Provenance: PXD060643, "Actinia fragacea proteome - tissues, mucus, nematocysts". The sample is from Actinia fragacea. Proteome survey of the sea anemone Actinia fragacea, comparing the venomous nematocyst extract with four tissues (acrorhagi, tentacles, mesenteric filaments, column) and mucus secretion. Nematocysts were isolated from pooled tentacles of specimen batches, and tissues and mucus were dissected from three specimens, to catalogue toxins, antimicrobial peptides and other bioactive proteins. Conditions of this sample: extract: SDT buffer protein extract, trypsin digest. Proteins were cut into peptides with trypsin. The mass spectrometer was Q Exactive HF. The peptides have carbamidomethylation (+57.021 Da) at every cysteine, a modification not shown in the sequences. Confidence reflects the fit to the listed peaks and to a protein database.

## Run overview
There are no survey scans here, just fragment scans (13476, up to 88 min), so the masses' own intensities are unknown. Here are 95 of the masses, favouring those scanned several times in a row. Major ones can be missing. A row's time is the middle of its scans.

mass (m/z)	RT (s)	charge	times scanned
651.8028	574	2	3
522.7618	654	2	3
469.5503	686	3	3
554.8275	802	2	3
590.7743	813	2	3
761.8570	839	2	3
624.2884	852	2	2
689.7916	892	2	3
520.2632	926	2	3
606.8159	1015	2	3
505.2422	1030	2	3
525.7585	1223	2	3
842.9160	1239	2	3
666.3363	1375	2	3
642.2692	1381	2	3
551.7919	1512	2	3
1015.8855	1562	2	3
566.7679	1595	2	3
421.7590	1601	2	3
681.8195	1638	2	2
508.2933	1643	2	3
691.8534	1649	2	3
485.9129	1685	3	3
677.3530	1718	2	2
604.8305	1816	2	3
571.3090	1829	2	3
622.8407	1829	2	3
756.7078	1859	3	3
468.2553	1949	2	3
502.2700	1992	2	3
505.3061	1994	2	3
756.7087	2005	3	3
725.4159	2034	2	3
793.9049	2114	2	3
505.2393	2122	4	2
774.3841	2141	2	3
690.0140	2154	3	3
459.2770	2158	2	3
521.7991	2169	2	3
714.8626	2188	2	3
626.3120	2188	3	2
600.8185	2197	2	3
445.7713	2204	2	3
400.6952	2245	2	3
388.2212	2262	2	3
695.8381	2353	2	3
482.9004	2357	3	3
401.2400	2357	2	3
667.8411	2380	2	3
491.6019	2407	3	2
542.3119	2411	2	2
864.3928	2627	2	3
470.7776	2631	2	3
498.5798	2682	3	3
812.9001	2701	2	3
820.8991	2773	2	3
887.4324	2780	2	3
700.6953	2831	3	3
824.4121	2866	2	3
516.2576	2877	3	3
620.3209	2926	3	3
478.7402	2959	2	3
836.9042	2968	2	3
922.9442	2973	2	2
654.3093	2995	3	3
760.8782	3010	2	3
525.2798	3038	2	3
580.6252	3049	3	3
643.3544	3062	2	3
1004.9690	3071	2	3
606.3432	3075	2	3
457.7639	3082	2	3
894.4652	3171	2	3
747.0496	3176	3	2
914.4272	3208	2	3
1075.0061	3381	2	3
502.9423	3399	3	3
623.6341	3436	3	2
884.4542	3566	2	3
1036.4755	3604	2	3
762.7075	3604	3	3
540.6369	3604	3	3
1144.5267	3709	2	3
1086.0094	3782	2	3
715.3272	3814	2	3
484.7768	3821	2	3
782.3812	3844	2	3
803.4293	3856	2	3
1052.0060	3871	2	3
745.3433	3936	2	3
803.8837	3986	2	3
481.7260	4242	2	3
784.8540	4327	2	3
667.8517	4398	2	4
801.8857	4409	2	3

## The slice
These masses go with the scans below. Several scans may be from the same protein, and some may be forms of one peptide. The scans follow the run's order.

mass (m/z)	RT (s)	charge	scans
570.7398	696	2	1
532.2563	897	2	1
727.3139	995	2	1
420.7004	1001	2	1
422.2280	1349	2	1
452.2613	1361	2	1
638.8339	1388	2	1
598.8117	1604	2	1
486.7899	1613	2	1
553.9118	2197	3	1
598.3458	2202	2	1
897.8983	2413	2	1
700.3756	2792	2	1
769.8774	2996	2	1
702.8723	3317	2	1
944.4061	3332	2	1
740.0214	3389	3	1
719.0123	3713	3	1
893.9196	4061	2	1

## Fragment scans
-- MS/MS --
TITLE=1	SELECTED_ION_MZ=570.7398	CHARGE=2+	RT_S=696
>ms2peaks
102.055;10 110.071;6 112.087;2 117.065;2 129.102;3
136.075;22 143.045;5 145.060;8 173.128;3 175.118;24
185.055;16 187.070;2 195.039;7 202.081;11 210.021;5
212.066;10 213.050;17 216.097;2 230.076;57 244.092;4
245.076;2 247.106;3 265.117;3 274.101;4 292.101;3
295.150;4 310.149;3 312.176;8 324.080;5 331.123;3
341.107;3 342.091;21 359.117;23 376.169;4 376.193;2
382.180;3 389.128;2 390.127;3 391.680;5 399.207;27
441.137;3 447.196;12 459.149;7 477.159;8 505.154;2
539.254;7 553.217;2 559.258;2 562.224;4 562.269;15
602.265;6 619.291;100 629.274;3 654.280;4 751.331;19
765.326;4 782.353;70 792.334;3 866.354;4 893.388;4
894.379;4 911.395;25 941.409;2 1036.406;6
Match: DNEYGYSHR [firm, 99%]
Peak annotations: [(175.118, "y1"), (312.176, "y2"), (399.207, "y3"), (562.269, "y4"), (619.291, "y5"), (310.149, "y5^2"), (782.353, "y6"), (391.680, "y6^2"), (911.395, "y7"), (230.076, "b2"), (359.117, "b3"), (295.150, "y2-NH3"), (382.180, "y3-NH3"), (602.265, "y5-NH3"), (765.326, "y6-NH3"), (893.388, "y7-H2O"), (447.196, "y7-H2O^2"), (212.066, "b2-H2O"), (213.050, "b2-NH3"), (341.107, "b3-H2O"), (342.091, "b3-NH3"), (505.154, "b4-NH3"), (202.081, "a2"), (331.123, "a3"), (562.224, "p-NH3^2"), (216.097, "int(NE-CO)"), (244.092, "int(NE)"), (102.055, "imm. E"), (110.071, "imm. H"), (112.087, "imm. R-NH3"), (136.075, "imm. Y")]

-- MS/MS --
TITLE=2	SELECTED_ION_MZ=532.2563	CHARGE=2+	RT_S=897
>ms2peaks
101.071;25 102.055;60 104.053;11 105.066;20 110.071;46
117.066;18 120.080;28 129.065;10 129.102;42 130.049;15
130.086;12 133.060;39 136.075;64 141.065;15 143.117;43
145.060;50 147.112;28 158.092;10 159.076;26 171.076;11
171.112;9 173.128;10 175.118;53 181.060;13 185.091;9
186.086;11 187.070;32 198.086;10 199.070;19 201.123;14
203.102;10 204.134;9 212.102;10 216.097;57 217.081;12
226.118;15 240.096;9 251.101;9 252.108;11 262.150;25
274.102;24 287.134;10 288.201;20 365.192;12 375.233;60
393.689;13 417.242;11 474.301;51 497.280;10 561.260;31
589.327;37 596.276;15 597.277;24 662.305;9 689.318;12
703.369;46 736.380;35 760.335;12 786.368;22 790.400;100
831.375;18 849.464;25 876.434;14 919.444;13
Match: SGESNDVSLR [firm, 99%]
Peak annotations: [(175.118, "y1"), (288.201, "y2"), (375.233, "y3"), (474.301, "y4"), (589.327, "y5"), (703.369, "y6"), (790.400, "y7"), (919.444, "y8"), (145.060, "b2"), (274.102, "b3"), (158.092, "y1-NH3"), (117.066, "a2"), (102.055, "imm. E")]

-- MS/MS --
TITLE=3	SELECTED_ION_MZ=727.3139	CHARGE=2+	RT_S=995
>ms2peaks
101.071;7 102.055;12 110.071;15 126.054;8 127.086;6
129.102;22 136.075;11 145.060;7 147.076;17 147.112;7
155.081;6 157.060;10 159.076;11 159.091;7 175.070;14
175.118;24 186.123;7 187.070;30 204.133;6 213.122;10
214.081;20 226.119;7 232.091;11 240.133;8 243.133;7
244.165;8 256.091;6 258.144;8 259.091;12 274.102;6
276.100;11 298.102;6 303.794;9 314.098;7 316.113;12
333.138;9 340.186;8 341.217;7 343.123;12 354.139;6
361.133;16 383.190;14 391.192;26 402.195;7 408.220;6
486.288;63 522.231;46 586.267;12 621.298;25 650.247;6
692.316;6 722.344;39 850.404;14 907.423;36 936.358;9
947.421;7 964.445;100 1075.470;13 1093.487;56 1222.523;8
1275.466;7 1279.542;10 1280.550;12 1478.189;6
Match: SSGEEGGQTVMSER [firm, 99%]
Peak annotations: [(175.118, "y1"), (391.192, "y3"), (522.231, "y4"), (621.298, "y5"), (722.344, "y6"), (850.404, "y7"), (907.423, "y8"), (964.445, "y9"), (1093.487, "y10"), (1222.523, "y11"), (1279.542, "y12"), (175.070, "b2"), (232.091, "b3"), (361.133, "b4"), (947.421, "y9-NH3"), (1075.470, "y10-H2O"), (157.060, "b2-H2O"), (214.081, "b3-H2O"), (343.123, "b4-H2O"), (147.076, "a2"), (333.138, "a4"), (145.060, "int(SG)"), (159.076, "int(GE-CO)"), (187.070, "int(GE)"), (256.091, "int(SGE-H2O)"), (259.091, "int(EE)"), (274.102, "int(SGE)"), (298.102, "int(GEE-H2O)"), (316.113, "int(GEE)"), (101.071, "imm. Q"), (102.055, "imm. E"), (1280.550, "y12 iso1")]

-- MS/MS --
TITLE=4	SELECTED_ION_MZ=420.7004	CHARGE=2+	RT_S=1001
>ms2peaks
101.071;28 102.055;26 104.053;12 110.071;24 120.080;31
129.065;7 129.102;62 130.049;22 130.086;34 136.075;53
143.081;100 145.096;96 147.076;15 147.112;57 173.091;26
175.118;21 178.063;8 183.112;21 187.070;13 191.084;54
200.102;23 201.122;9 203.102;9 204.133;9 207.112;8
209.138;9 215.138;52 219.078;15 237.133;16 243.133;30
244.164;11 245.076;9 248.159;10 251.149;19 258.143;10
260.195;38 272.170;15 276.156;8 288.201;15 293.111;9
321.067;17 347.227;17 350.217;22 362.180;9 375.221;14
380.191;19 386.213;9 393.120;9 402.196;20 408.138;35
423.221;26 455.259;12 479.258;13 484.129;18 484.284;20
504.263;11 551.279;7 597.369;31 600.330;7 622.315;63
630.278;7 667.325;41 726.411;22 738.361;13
Match: SMAQFEK [firm, 99%]
Peak annotations: [(147.112, "y1"), (276.156, "y2"), (423.221, "y3"), (551.279, "y4"), (622.315, "y5"), (219.078, "b2"), (129.102, "y1-H2O"), (130.086, "y1-NH3"), (258.143, "y2-H2O"), (191.084, "a2"), (101.071, "imm. Q"), (102.055, "imm. E"), (104.053, "imm. M"), (120.080, "imm. F")]

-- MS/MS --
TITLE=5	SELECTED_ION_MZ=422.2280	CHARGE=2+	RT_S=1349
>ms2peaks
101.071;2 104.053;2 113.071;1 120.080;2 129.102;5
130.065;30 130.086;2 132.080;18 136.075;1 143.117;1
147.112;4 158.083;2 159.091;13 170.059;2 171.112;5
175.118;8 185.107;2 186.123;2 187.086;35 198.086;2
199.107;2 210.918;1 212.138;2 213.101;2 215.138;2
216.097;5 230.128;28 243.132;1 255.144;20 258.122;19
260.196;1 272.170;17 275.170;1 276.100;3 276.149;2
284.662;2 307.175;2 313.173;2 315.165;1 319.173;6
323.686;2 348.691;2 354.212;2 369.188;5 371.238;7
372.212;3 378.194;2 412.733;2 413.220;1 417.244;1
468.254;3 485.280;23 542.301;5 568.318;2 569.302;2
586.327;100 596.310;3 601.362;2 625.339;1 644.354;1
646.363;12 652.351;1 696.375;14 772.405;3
Match: AWTNVPR [firm, 99%]
Peak annotations: [(175.118, "y1"), (272.170, "y2"), (371.238, "y3"), (485.280, "y4"), (586.327, "y5"), (772.405, "y6"), (258.122, "b2"), (255.144, "y2-NH3"), (354.212, "y3-NH3"), (468.254, "y4-NH3"), (568.318, "y5-H2O"), (569.302, "y5-NH3"), (284.662, "y5-H2O^2"), (378.194, "y6-NH3^2"), (230.128, "a2"), (413.220, "p-H2O^2"), (198.086, "int(TN-H2O)"), (216.097, "int(TN)"), (315.165, "int(TNV)"), (159.091, "imm. W")]

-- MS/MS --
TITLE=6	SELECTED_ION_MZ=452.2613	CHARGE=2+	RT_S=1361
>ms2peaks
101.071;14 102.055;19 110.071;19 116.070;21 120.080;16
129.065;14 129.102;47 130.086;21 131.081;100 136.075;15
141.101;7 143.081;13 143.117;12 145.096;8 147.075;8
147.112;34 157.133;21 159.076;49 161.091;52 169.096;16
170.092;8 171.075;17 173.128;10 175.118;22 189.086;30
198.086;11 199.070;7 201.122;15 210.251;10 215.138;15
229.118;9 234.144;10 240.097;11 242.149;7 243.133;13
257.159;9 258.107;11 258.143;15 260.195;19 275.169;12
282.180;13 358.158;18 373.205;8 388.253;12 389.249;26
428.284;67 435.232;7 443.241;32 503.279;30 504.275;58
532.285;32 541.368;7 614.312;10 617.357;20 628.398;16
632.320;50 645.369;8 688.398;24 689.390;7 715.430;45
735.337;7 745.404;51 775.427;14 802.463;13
Match: TSSSLPAIK [firm, 99%]
Peak annotations: [(147.112, "y1"), (260.195, "y2"), (428.284, "y4"), (541.368, "y5"), (628.398, "y6"), (715.430, "y7"), (802.463, "y8"), (189.086, "b2"), (129.102, "y1-H2O"), (130.086, "y1-NH3"), (171.075, "b2-H2O"), (258.107, "b3-H2O"), (161.091, "a2"), (282.180, "int(LPA)")]

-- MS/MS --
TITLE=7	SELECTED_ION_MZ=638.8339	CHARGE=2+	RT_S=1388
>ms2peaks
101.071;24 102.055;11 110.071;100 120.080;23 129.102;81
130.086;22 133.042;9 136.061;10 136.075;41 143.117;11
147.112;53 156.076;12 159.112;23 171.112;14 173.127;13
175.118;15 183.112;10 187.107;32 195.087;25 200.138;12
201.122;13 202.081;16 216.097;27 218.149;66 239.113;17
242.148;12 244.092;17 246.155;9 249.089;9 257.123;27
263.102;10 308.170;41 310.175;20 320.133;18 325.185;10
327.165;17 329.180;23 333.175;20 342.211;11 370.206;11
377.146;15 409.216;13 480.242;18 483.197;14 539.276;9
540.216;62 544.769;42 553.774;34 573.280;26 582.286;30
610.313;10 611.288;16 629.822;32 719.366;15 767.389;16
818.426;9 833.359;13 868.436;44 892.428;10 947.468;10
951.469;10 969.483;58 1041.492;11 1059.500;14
Match: IGHTTSSIFDAK [firm, 99%]
Peak annotations: [(147.112, "y1"), (218.149, "y2"), (333.175, "y3"), (480.242, "y4"), (767.389, "y7"), (868.436, "y8"), (969.483, "y9"), (553.774, "y10^2"), (582.286, "y11^2"), (171.112, "b2"), (308.170, "b3"), (409.216, "b4"), (1059.500, "b10"), (129.102, "y1-H2O"), (130.086, "y1-NH3"), (200.138, "y2-H2O"), (201.122, "y2-NH3"), (951.469, "y9-H2O"), (544.769, "y10-H2O^2"), (573.280, "y11-H2O^2"), (1041.492, "b10-H2O"), (143.117, "a2"), (629.822, "p-H2O^2"), (195.087, "int(GH)"), (239.113, "int(HT)"), (263.102, "int(FD)"), (110.071, "imm. H"), (120.080, "imm. F")]

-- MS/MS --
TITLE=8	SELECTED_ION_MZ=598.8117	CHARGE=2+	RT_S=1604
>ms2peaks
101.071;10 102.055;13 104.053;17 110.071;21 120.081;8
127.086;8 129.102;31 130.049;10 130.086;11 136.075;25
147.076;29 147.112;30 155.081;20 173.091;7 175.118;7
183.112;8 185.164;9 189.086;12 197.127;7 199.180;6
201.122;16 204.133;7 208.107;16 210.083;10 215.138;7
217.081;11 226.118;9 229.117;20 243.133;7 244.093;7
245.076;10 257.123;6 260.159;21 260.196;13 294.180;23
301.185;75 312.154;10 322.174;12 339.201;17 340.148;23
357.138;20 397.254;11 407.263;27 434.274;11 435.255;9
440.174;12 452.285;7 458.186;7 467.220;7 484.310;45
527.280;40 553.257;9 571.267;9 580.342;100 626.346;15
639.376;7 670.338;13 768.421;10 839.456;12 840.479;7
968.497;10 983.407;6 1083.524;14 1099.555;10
Match: PGSDTIVPEPGK [firm, 99%]
Peak annotations: [(147.112, "y1"), (204.133, "y2"), (301.185, "y3"), (527.280, "y5"), (626.346, "y6"), (840.479, "y8"), (1099.555, "y11"), (155.081, "b2"), (357.138, "b4"), (458.186, "b5"), (571.267, "b6"), (670.338, "b7"), (129.102, "y1-H2O"), (130.086, "y1-NH3"), (440.174, "b5-H2O"), (553.257, "b6-H2O"), (127.086, "a2"), (102.055, "imm. E")]

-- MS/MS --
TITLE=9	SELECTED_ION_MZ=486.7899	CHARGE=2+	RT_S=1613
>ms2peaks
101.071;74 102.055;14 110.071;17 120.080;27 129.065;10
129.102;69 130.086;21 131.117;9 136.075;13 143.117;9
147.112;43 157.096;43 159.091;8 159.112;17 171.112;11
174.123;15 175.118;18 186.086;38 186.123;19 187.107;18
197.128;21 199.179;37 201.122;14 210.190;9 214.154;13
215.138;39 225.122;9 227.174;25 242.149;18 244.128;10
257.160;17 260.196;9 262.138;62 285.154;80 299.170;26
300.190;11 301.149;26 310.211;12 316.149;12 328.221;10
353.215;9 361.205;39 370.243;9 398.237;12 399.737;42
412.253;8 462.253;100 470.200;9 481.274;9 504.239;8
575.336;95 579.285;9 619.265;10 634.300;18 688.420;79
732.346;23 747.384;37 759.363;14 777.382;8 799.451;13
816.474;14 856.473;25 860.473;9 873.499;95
Match: VGQIITVDK [firm, 99%]
Peak annotations: [(147.112, "y1"), (262.138, "y2"), (361.205, "y3"), (462.253, "y4"), (575.336, "y5"), (688.420, "y6"), (816.474, "y7"), (873.499, "y8"), (157.096, "b2"), (285.154, "b3"), (398.237, "b4"), (130.086, "y1-NH3"), (244.128, "y2-H2O"), (799.451, "y7-NH3"), (399.737, "y7-H2O^2"), (856.473, "y8-NH3"), (129.102, "a2"), (257.160, "a3"), (370.243, "a4"), (186.086, "int(GQ)"), (197.128, "int(IT-H2O)"), (199.179, "int(II-CO)"), (201.122, "int(TV)"), (214.154, "int(QI-CO)"), (215.138, "int(IT)"), (227.174, "int(II)"), (242.149, "int(QI)"), (299.170, "int(GQI)"), (310.211, "int(IIT-H2O)"), (316.149, "int(TVD)"), (328.221, "int(IIT)"), (412.253, "int(GQII)"), (101.071, "imm. Q")]

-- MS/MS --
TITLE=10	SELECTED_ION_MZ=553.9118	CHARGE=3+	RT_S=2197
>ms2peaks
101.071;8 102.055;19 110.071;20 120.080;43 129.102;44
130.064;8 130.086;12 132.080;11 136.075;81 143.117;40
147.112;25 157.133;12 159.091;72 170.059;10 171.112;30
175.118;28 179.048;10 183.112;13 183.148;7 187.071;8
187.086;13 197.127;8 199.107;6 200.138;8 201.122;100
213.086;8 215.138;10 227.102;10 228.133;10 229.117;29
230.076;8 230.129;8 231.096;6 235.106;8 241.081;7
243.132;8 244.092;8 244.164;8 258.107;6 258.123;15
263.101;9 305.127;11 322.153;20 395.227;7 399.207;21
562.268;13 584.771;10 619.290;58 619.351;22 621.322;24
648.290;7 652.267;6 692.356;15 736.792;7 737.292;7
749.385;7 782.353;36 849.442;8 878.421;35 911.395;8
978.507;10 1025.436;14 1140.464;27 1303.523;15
Compared with scan 1, the neutral mass is about 519.25 Da heavier. Recurring here: that scan's y1, y3, y4, y5, y6 and y7.
Match: VAWYDNEYGYSHR [firm, 99%]
Peak annotations: [(175.118, "y1"), (399.207, "y3"), (562.268, "y4"), (619.290, "y5"), (782.353, "y6"), (911.395, "y7"), (1025.436, "y8"), (1140.464, "y9"), (1303.523, "y10"), (652.267, "y10^2"), (171.112, "b2"), (736.792, "y11-NH3^2"), (143.117, "a2"), (230.076, "int(DN)"), (230.129, "int(AW-CO)"), (244.092, "int(NE)"), (258.123, "int(AW)"), (102.055, "imm. E"), (110.071, "imm. H"), (136.075, "imm. Y"), (159.091, "imm. W"), (737.292, "y11-NH3^2 iso1")]

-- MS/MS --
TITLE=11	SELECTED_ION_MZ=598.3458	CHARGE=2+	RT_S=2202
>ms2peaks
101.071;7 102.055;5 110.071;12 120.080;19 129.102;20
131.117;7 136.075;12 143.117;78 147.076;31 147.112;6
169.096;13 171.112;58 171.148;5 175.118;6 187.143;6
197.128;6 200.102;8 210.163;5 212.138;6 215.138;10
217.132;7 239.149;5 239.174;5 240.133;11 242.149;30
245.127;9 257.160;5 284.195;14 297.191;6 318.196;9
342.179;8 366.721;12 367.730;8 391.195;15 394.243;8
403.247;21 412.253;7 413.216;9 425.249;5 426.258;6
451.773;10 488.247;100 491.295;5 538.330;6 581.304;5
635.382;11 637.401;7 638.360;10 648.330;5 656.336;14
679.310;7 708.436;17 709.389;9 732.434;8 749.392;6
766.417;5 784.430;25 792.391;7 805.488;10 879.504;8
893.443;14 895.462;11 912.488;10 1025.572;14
Match: AVIQKPAPPFAG [firm, 99%]
Peak annotations: [(147.076, "y2"), (391.195, "y4"), (488.247, "y5"), (656.336, "y7"), (784.430, "y8"), (912.488, "y9"), (1025.572, "y10"), (171.112, "b2"), (284.195, "b3"), (412.253, "b4"), (637.401, "b6"), (708.436, "b7"), (805.488, "b8"), (403.247, "b8^2"), (451.773, "b9^2"), (895.462, "y9-NH3"), (394.243, "b4-H2O"), (143.117, "a2"), (169.096, "int(PA)"), (217.132, "int(PF-CO)"), (242.149, "int(IQ)"), (245.127, "int(PF)"), (257.160, "int(QK)"), (297.191, "int(KPA)"), (342.179, "int(PPF)"), (413.216, "int(APPF)"), (425.249, "int(QKPA)"), (581.304, "int(PAPPFA)"), (101.071, "imm. Q"), (120.080, "imm. F")]

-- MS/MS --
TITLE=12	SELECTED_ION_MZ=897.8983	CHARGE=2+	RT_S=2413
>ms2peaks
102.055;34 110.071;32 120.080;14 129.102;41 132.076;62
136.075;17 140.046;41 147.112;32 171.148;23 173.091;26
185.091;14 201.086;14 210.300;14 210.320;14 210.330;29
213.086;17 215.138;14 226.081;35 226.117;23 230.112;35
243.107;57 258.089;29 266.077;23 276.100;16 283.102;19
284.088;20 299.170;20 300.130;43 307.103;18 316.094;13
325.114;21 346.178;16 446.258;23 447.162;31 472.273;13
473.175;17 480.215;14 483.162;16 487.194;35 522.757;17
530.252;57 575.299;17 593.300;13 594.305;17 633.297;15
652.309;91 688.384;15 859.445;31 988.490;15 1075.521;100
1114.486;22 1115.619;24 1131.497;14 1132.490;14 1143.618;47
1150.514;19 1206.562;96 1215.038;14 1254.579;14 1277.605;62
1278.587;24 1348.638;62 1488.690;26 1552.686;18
Match: NQGM[+15.9949]AAMSEGNLEDAIK [good, 90%]
Peak annotations: [(147.112, "y1"), (446.258, "y4"), (575.299, "y5"), (688.384, "y6"), (859.445, "y8"), (988.490, "y9"), (1075.521, "y10"), (1206.562, "y11"), (1277.605, "y12"), (1348.638, "y13"), (1552.686, "y15"), (243.107, "b2"), (300.130, "b3"), (447.162, "b4"), (129.102, "y1-H2O"), (1488.690, "y15-CH4SO"), (226.081, "b2-NH3"), (283.102, "b3-NH3"), (276.100, "int(GM[+15.9949]A)"), (102.055, "imm. E")]

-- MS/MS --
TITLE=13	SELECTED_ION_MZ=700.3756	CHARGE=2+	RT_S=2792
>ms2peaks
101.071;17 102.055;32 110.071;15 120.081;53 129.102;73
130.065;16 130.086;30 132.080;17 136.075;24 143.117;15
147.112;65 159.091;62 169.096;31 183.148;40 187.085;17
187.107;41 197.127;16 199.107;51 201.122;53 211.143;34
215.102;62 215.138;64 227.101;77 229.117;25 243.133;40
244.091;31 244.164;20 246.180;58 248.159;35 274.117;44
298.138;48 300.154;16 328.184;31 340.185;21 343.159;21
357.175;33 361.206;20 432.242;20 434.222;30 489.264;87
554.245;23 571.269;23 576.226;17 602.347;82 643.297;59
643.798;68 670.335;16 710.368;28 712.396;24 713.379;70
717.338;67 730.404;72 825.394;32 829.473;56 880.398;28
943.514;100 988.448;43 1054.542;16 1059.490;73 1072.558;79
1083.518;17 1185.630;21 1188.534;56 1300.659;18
Match: VDIENVQLGADVK [firm, 99%]
Peak annotations: [(147.112, "y1"), (246.180, "y2"), (361.206, "y3"), (432.242, "y4"), (489.264, "y5"), (602.347, "y6"), (730.404, "y7"), (829.473, "y8"), (943.514, "y9"), (1072.558, "y10"), (1185.630, "y11"), (1300.659, "y12"), (215.102, "b2"), (328.184, "b3"), (571.269, "b5"), (670.335, "b6"), (129.102, "y1-H2O"), (130.086, "y1-NH3"), (712.396, "y7-H2O"), (713.379, "y7-NH3"), (1054.542, "y10-H2O"), (554.245, "b5-NH3"), (187.107, "a2"), (244.091, "int(GAD)"), (343.159, "int(ENV)"), (357.175, "int(IEN)"), (101.071, "imm. Q"), (102.055, "imm. E")]

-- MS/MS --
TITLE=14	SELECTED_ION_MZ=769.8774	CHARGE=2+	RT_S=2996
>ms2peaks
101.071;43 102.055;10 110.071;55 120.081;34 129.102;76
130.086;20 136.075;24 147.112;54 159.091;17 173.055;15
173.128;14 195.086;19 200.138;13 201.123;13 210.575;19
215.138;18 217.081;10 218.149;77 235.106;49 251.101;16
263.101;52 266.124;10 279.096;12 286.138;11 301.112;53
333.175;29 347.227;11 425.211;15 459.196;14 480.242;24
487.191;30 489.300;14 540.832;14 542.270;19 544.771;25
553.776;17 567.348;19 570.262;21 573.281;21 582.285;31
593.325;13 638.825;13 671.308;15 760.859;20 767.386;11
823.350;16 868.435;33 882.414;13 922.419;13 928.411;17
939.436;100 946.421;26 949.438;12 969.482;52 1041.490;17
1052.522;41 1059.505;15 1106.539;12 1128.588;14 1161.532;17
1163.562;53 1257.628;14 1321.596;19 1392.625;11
Against scan 7, the neutral mass is about 262.09 Da heavier. The peaks in common include that scan's y2, y3, y4, y7, y8, y9, y10^2 and y11^2. Shifted by that mass: that scan's b3 to 570.262 (b5 here), b4 to 671.308 (b6 here), b10 to 1321.596 (b12 here).
Match: DFIGHTTSSIFDAK [firm, 99%]
Peak annotations: [(147.112, "y1"), (218.149, "y2"), (333.175, "y3"), (480.242, "y4"), (593.325, "y5"), (767.386, "y7"), (868.435, "y8"), (969.482, "y9"), (1106.539, "y10"), (553.776, "y10^2"), (1163.562, "y11"), (582.285, "y11^2"), (638.825, "y12^2"), (263.101, "b2"), (570.262, "b5"), (671.308, "b6"), (946.421, "b9"), (1059.505, "b10"), (1321.596, "b12"), (1392.625, "b13"), (129.102, "y1-H2O"), (130.086, "y1-NH3"), (200.138, "y2-H2O"), (201.123, "y2-NH3"), (544.771, "y10-H2O^2"), (573.281, "y11-H2O^2"), (928.411, "b9-H2O"), (1041.490, "b10-H2O"), (235.106, "a2"), (542.270, "a5"), (195.086, "int(GH)"), (110.071, "imm. H"), (120.081, "imm. F")]

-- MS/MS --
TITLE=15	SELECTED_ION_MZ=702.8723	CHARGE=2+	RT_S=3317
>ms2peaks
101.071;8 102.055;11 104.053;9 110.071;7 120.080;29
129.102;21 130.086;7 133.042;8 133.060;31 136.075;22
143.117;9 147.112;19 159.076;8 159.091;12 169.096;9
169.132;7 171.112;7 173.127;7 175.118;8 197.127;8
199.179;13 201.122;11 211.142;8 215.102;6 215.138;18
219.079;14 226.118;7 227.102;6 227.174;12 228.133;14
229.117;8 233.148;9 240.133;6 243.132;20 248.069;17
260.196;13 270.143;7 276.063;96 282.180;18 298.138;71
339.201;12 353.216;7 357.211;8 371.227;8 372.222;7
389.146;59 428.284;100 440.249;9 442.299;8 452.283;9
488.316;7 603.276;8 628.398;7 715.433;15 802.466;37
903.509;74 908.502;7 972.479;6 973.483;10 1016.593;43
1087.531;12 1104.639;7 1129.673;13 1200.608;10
Relative to scan 6, this peptide measures about 501.22 Da heavier. Shared peaks include that scan's y1, y2, y4, y6, y7 and y8.
Match: DCLLTSSSLPAIK [firm, 99%]
Peak annotations: [(147.112, "y1"), (260.196, "y2"), (428.284, "y4"), (628.398, "y6"), (715.433, "y7"), (802.466, "y8"), (903.509, "y9"), (1016.593, "y10"), (1129.673, "y11"), (276.063, "b2"), (389.146, "b3"), (603.276, "b5"), (129.102, "y1-H2O"), (130.086, "y1-NH3"), (248.069, "a2"), (169.096, "int(PA)"), (173.127, "int(SL-CO)"), (197.127, "int(LT-H2O)"), (199.179, "int(LL-CO)"), (201.122, "int(SL)"), (211.142, "int(LP)"), (215.138, "int(LT)"), (227.174, "int(LL)"), (282.180, "int(LPA)"), (133.042, "imm. C(cam)")]

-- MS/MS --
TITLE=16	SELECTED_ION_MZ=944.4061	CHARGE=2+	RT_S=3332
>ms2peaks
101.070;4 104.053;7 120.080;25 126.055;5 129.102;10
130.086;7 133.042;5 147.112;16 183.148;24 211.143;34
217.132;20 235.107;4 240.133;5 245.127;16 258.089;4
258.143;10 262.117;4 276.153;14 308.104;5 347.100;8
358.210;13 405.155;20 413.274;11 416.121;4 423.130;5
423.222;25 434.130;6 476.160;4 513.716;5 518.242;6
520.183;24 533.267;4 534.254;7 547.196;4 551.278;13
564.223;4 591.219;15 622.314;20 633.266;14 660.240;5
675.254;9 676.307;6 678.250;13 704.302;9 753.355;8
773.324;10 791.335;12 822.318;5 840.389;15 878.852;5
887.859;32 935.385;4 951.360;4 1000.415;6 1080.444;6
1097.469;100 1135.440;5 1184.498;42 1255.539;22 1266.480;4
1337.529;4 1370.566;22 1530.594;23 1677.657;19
Against scan 4, the neutral mass is about 1047.41 Da heavier. The peaks in common include scan 4's y1, y2, y3, y4 and y5. Shifted by that mass: that scan's b2 to 1266.480 (b11 here).
Match: LPFCDASPCSMAQFEK [firm, 99%]
Peak annotations: [(147.112, "y1"), (276.153, "y2"), (423.222, "y3"), (551.278, "y4"), (622.314, "y5"), (753.355, "y6"), (840.389, "y7"), (1000.415, "y8"), (1097.469, "y9"), (1184.498, "y10"), (1255.539, "y11"), (1370.566, "y12"), (1530.594, "y13"), (1677.657, "y14"), (887.859, "y15^2"), (211.143, "b2"), (358.210, "b3"), (518.242, "b4"), (633.266, "b5"), (704.302, "b6"), (791.335, "b7"), (1135.440, "b10"), (1266.480, "b11"), (1337.529, "b12"), (129.102, "y1-H2O"), (130.086, "y1-NH3"), (258.143, "y2-H2O"), (533.267, "y4-H2O"), (534.254, "y4-NH3"), (1080.444, "y9-NH3"), (878.852, "y15-H2O^2"), (773.324, "b7-H2O"), (183.148, "a2"), (676.307, "a6"), (217.132, "int(PF-CO)"), (245.127, "int(PF)"), (258.089, "int(PC)"), (308.104, "int(FC)"), (347.100, "int(CDA)"), (405.155, "int(PFC)"), (423.130, "int(FCD)"), (434.130, "int(CDAS)"), (476.160, "int(PCSM)"), (520.183, "int(PFCD)"), (547.196, "int(PCSMA)"), (591.219, "int(PFCDA)"), (675.254, "int(PCSMAQ)"), (678.250, "int(PFCDAS)"), (101.070, "imm. Q"), (104.053, "imm. M"), (120.080, "imm. F"), (133.042, "imm. C(cam)")]

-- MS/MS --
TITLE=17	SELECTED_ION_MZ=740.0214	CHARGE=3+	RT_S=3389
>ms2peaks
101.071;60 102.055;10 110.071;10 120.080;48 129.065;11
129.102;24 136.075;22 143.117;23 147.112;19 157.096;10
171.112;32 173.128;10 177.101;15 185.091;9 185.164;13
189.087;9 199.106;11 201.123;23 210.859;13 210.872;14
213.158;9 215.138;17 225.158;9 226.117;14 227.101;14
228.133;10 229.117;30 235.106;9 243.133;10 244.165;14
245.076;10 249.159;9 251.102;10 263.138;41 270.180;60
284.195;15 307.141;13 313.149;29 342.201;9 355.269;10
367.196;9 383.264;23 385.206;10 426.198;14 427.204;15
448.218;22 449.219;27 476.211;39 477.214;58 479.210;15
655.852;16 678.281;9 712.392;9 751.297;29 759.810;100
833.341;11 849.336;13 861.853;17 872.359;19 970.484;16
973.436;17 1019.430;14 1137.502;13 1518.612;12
Match: GLVILGFPCNQFGHQENCK [firm, 99%]
Peak annotations: [(147.112, "y1"), (307.141, "y2"), (678.281, "y5"), (872.359, "y7"), (1019.430, "y8"), (1518.612, "y12"), (759.810, "y12^2"), (833.341, "y13^2"), (861.853, "y14^2"), (171.112, "b2"), (270.180, "b3"), (383.264, "b4"), (129.102, "y1-H2O"), (751.297, "y12-NH3^2"), (143.117, "a2"), (355.269, "a4"), (284.195, "int(ILG)"), (101.071, "imm. Q"), (102.055, "imm. E"), (110.071, "imm. H"), (120.080, "imm. F")]

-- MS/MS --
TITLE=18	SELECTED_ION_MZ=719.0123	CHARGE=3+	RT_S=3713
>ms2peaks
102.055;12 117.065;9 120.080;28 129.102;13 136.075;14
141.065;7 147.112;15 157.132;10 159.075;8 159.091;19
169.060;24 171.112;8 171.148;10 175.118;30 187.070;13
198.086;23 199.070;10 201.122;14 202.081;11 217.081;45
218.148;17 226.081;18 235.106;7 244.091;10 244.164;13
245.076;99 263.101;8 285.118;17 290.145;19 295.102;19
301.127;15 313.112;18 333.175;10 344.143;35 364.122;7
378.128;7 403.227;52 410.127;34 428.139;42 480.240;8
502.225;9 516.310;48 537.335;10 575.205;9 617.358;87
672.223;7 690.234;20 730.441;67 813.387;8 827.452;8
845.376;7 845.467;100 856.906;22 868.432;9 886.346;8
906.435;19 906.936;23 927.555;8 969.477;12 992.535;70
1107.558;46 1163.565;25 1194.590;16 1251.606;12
Relative to scan 14, the neutral mass is about 616.27 Da heavier. The peaks in common include that scan's y1, y2, y3, y4, y8, y9 and y11.
Match: DEVVSSDFIGHTTSSIFDAK [firm, 99%]
Peak annotations: [(147.112, "y1"), (218.148, "y2"), (333.175, "y3"), (480.240, "y4"), (868.432, "y8"), (969.477, "y9"), (1163.565, "y11"), (813.387, "y15^2"), (856.906, "y16^2"), (906.435, "y17^2"), (245.076, "b2"), (344.143, "b3"), (129.102, "y1-H2O"), (201.122, "y2-NH3"), (217.081, "a2"), (102.055, "imm. E"), (120.080, "imm. F"), (906.936, "y17^2 iso1")]

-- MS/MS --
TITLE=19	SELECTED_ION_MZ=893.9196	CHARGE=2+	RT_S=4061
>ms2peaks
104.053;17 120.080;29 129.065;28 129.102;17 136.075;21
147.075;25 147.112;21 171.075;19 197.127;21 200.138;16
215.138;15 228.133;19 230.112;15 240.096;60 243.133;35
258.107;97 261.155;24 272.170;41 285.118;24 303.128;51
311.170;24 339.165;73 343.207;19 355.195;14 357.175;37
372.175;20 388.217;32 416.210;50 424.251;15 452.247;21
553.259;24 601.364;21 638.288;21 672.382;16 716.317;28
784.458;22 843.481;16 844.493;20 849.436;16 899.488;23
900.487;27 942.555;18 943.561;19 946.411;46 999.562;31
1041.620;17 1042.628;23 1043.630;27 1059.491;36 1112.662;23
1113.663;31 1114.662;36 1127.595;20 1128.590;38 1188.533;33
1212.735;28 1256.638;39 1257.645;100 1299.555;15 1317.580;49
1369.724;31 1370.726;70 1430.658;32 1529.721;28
Match: EQVLEELTEYYENK [firm, 99%]
Peak annotations: [(147.112, "y1"), (261.155, "y2"), (553.259, "y4"), (716.317, "y5"), (946.411, "y7"), (1059.491, "y8"), (1188.533, "y9"), (1317.580, "y10"), (1430.658, "y11"), (1529.721, "y12"), (258.107, "b2"), (357.175, "b3"), (129.102, "y1-H2O"), (1299.555, "y10-H2O"), (240.096, "b2-H2O"), (339.165, "b3-H2O"), (452.247, "b4-H2O"), (230.112, "a2"), (372.175, "int(LEE)"), (136.075, "imm. Y")]
Likely co-fragmented peptide: STNIIEEVDLTNLAPR/2 at m/z 892.97, with y2 272.170, b3 303.128, y3 343.207, b4 416.210, y7 784.458, y8 899.488, y10 1127.595, y11 1256.638, y12 1369.724

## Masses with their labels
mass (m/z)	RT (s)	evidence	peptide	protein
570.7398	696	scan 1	DNEYGYSHR	Glyceraldehyde-3-phosphate dehydrogenase (A0A6P8I9T7)
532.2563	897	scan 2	SGESNDVSLR	C-Jun-amino-terminal kinase-interacting protein 4-like (A0A6P8I4P9)
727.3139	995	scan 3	SSGEEGGQTVMSER	C-Jun-amino-terminal kinase-interacting protein 4-like (A0A6P8I4P9)
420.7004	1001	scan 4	SMAQFEK	Counting factor 60-like (A0A6P8I8L1)
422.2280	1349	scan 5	AWTNVPR	thioredoxin-dependent peroxiredoxin (A0A6P8HMN3)
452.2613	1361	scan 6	TSSSLPAIK	Counting factor 60-like (A0A6P8I8L1)
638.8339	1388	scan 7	IGHTTSSIFDAK	Glyceraldehyde-3-phosphate dehydrogenase (A0A6P8I9T7)
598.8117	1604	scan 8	PGSDTIVPEPGK	thioredoxin-dependent peroxiredoxin (A0A6P8HMN3)
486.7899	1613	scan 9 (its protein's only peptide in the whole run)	VGQIITVDK	VPS35 endosomal protein sorting factor-like isoform X1 (A0A6P8HEJ2) (rests on one peptide)
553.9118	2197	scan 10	VAWYDNEYGYSHR	Glyceraldehyde-3-phosphate dehydrogenase (A0A6P8I9T7)
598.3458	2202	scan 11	AVIQKPAPPFAG	thioredoxin-dependent peroxiredoxin (A0A6P8HMN3)
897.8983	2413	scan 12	NQGM[+15.9949]AAMSEGNLEDAIK	Hsc70-interacting protein-like isoform X1 (A0A6P8H644)
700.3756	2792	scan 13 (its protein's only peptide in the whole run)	VDIENVQLGADVK	Glutamic acid-rich protein-like (A0A6P8HZH1) (rests on one peptide)
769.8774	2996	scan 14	DFIGHTTSSIFDAK	Glyceraldehyde-3-phosphate dehydrogenase (A0A6P8I9T7)
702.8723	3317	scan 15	DCLLTSSSLPAIK	Counting factor 60-like (A0A6P8I8L1)
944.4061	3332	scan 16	LPFCDASPCSMAQFEK	Counting factor 60-like (A0A6P8I8L1)
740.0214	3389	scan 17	GLVILGFPCNQFGHQENCK	Glutathione peroxidase (A0A6P8HZM0)
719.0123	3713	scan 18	DEVVSSDFIGHTTSSIFDAK	Glyceraldehyde-3-phosphate dehydrogenase (A0A6P8I9T7)
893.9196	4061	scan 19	EQVLEELTEYYENK	Cilia- and flagella-associated protein 57 (A0A6P8H5E4)

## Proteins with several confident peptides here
- Scans 1, 7, 10, 14 and 18: 5 peptides of Glyceraldehyde-3-phosphate dehydrogenase (LOC116300146, A0A6P8I9T7, Actinia tenebrosa). These scans cover residues 279-298 and 311-323 of its 335 residues.
- Scans 2 and 3: 2 peptides of C-Jun-amino-terminal kinase-interacting protein 4-like (LOC116296064, A0A6P8I4P9, Actinia tenebrosa). These scans cover residues 16-29 and 249-258 of its 1232 residues.
- Scans 4, 6, 15 and 16: 4 peptides of Counting factor 60-like (LOC116299823, A0A6P8I8L1, Actinia tenebrosa). These scans cover residues 77-89 and 396-411 of its 448 residues.
- Scans 5, 8 and 11: 3 peptides of thioredoxin-dependent peroxiredoxin (LOC116290923, A0A6P8HMN3, Actinia tenebrosa). These scans cover residues 51-62, 131-137 and 224-235 of its 244 residues.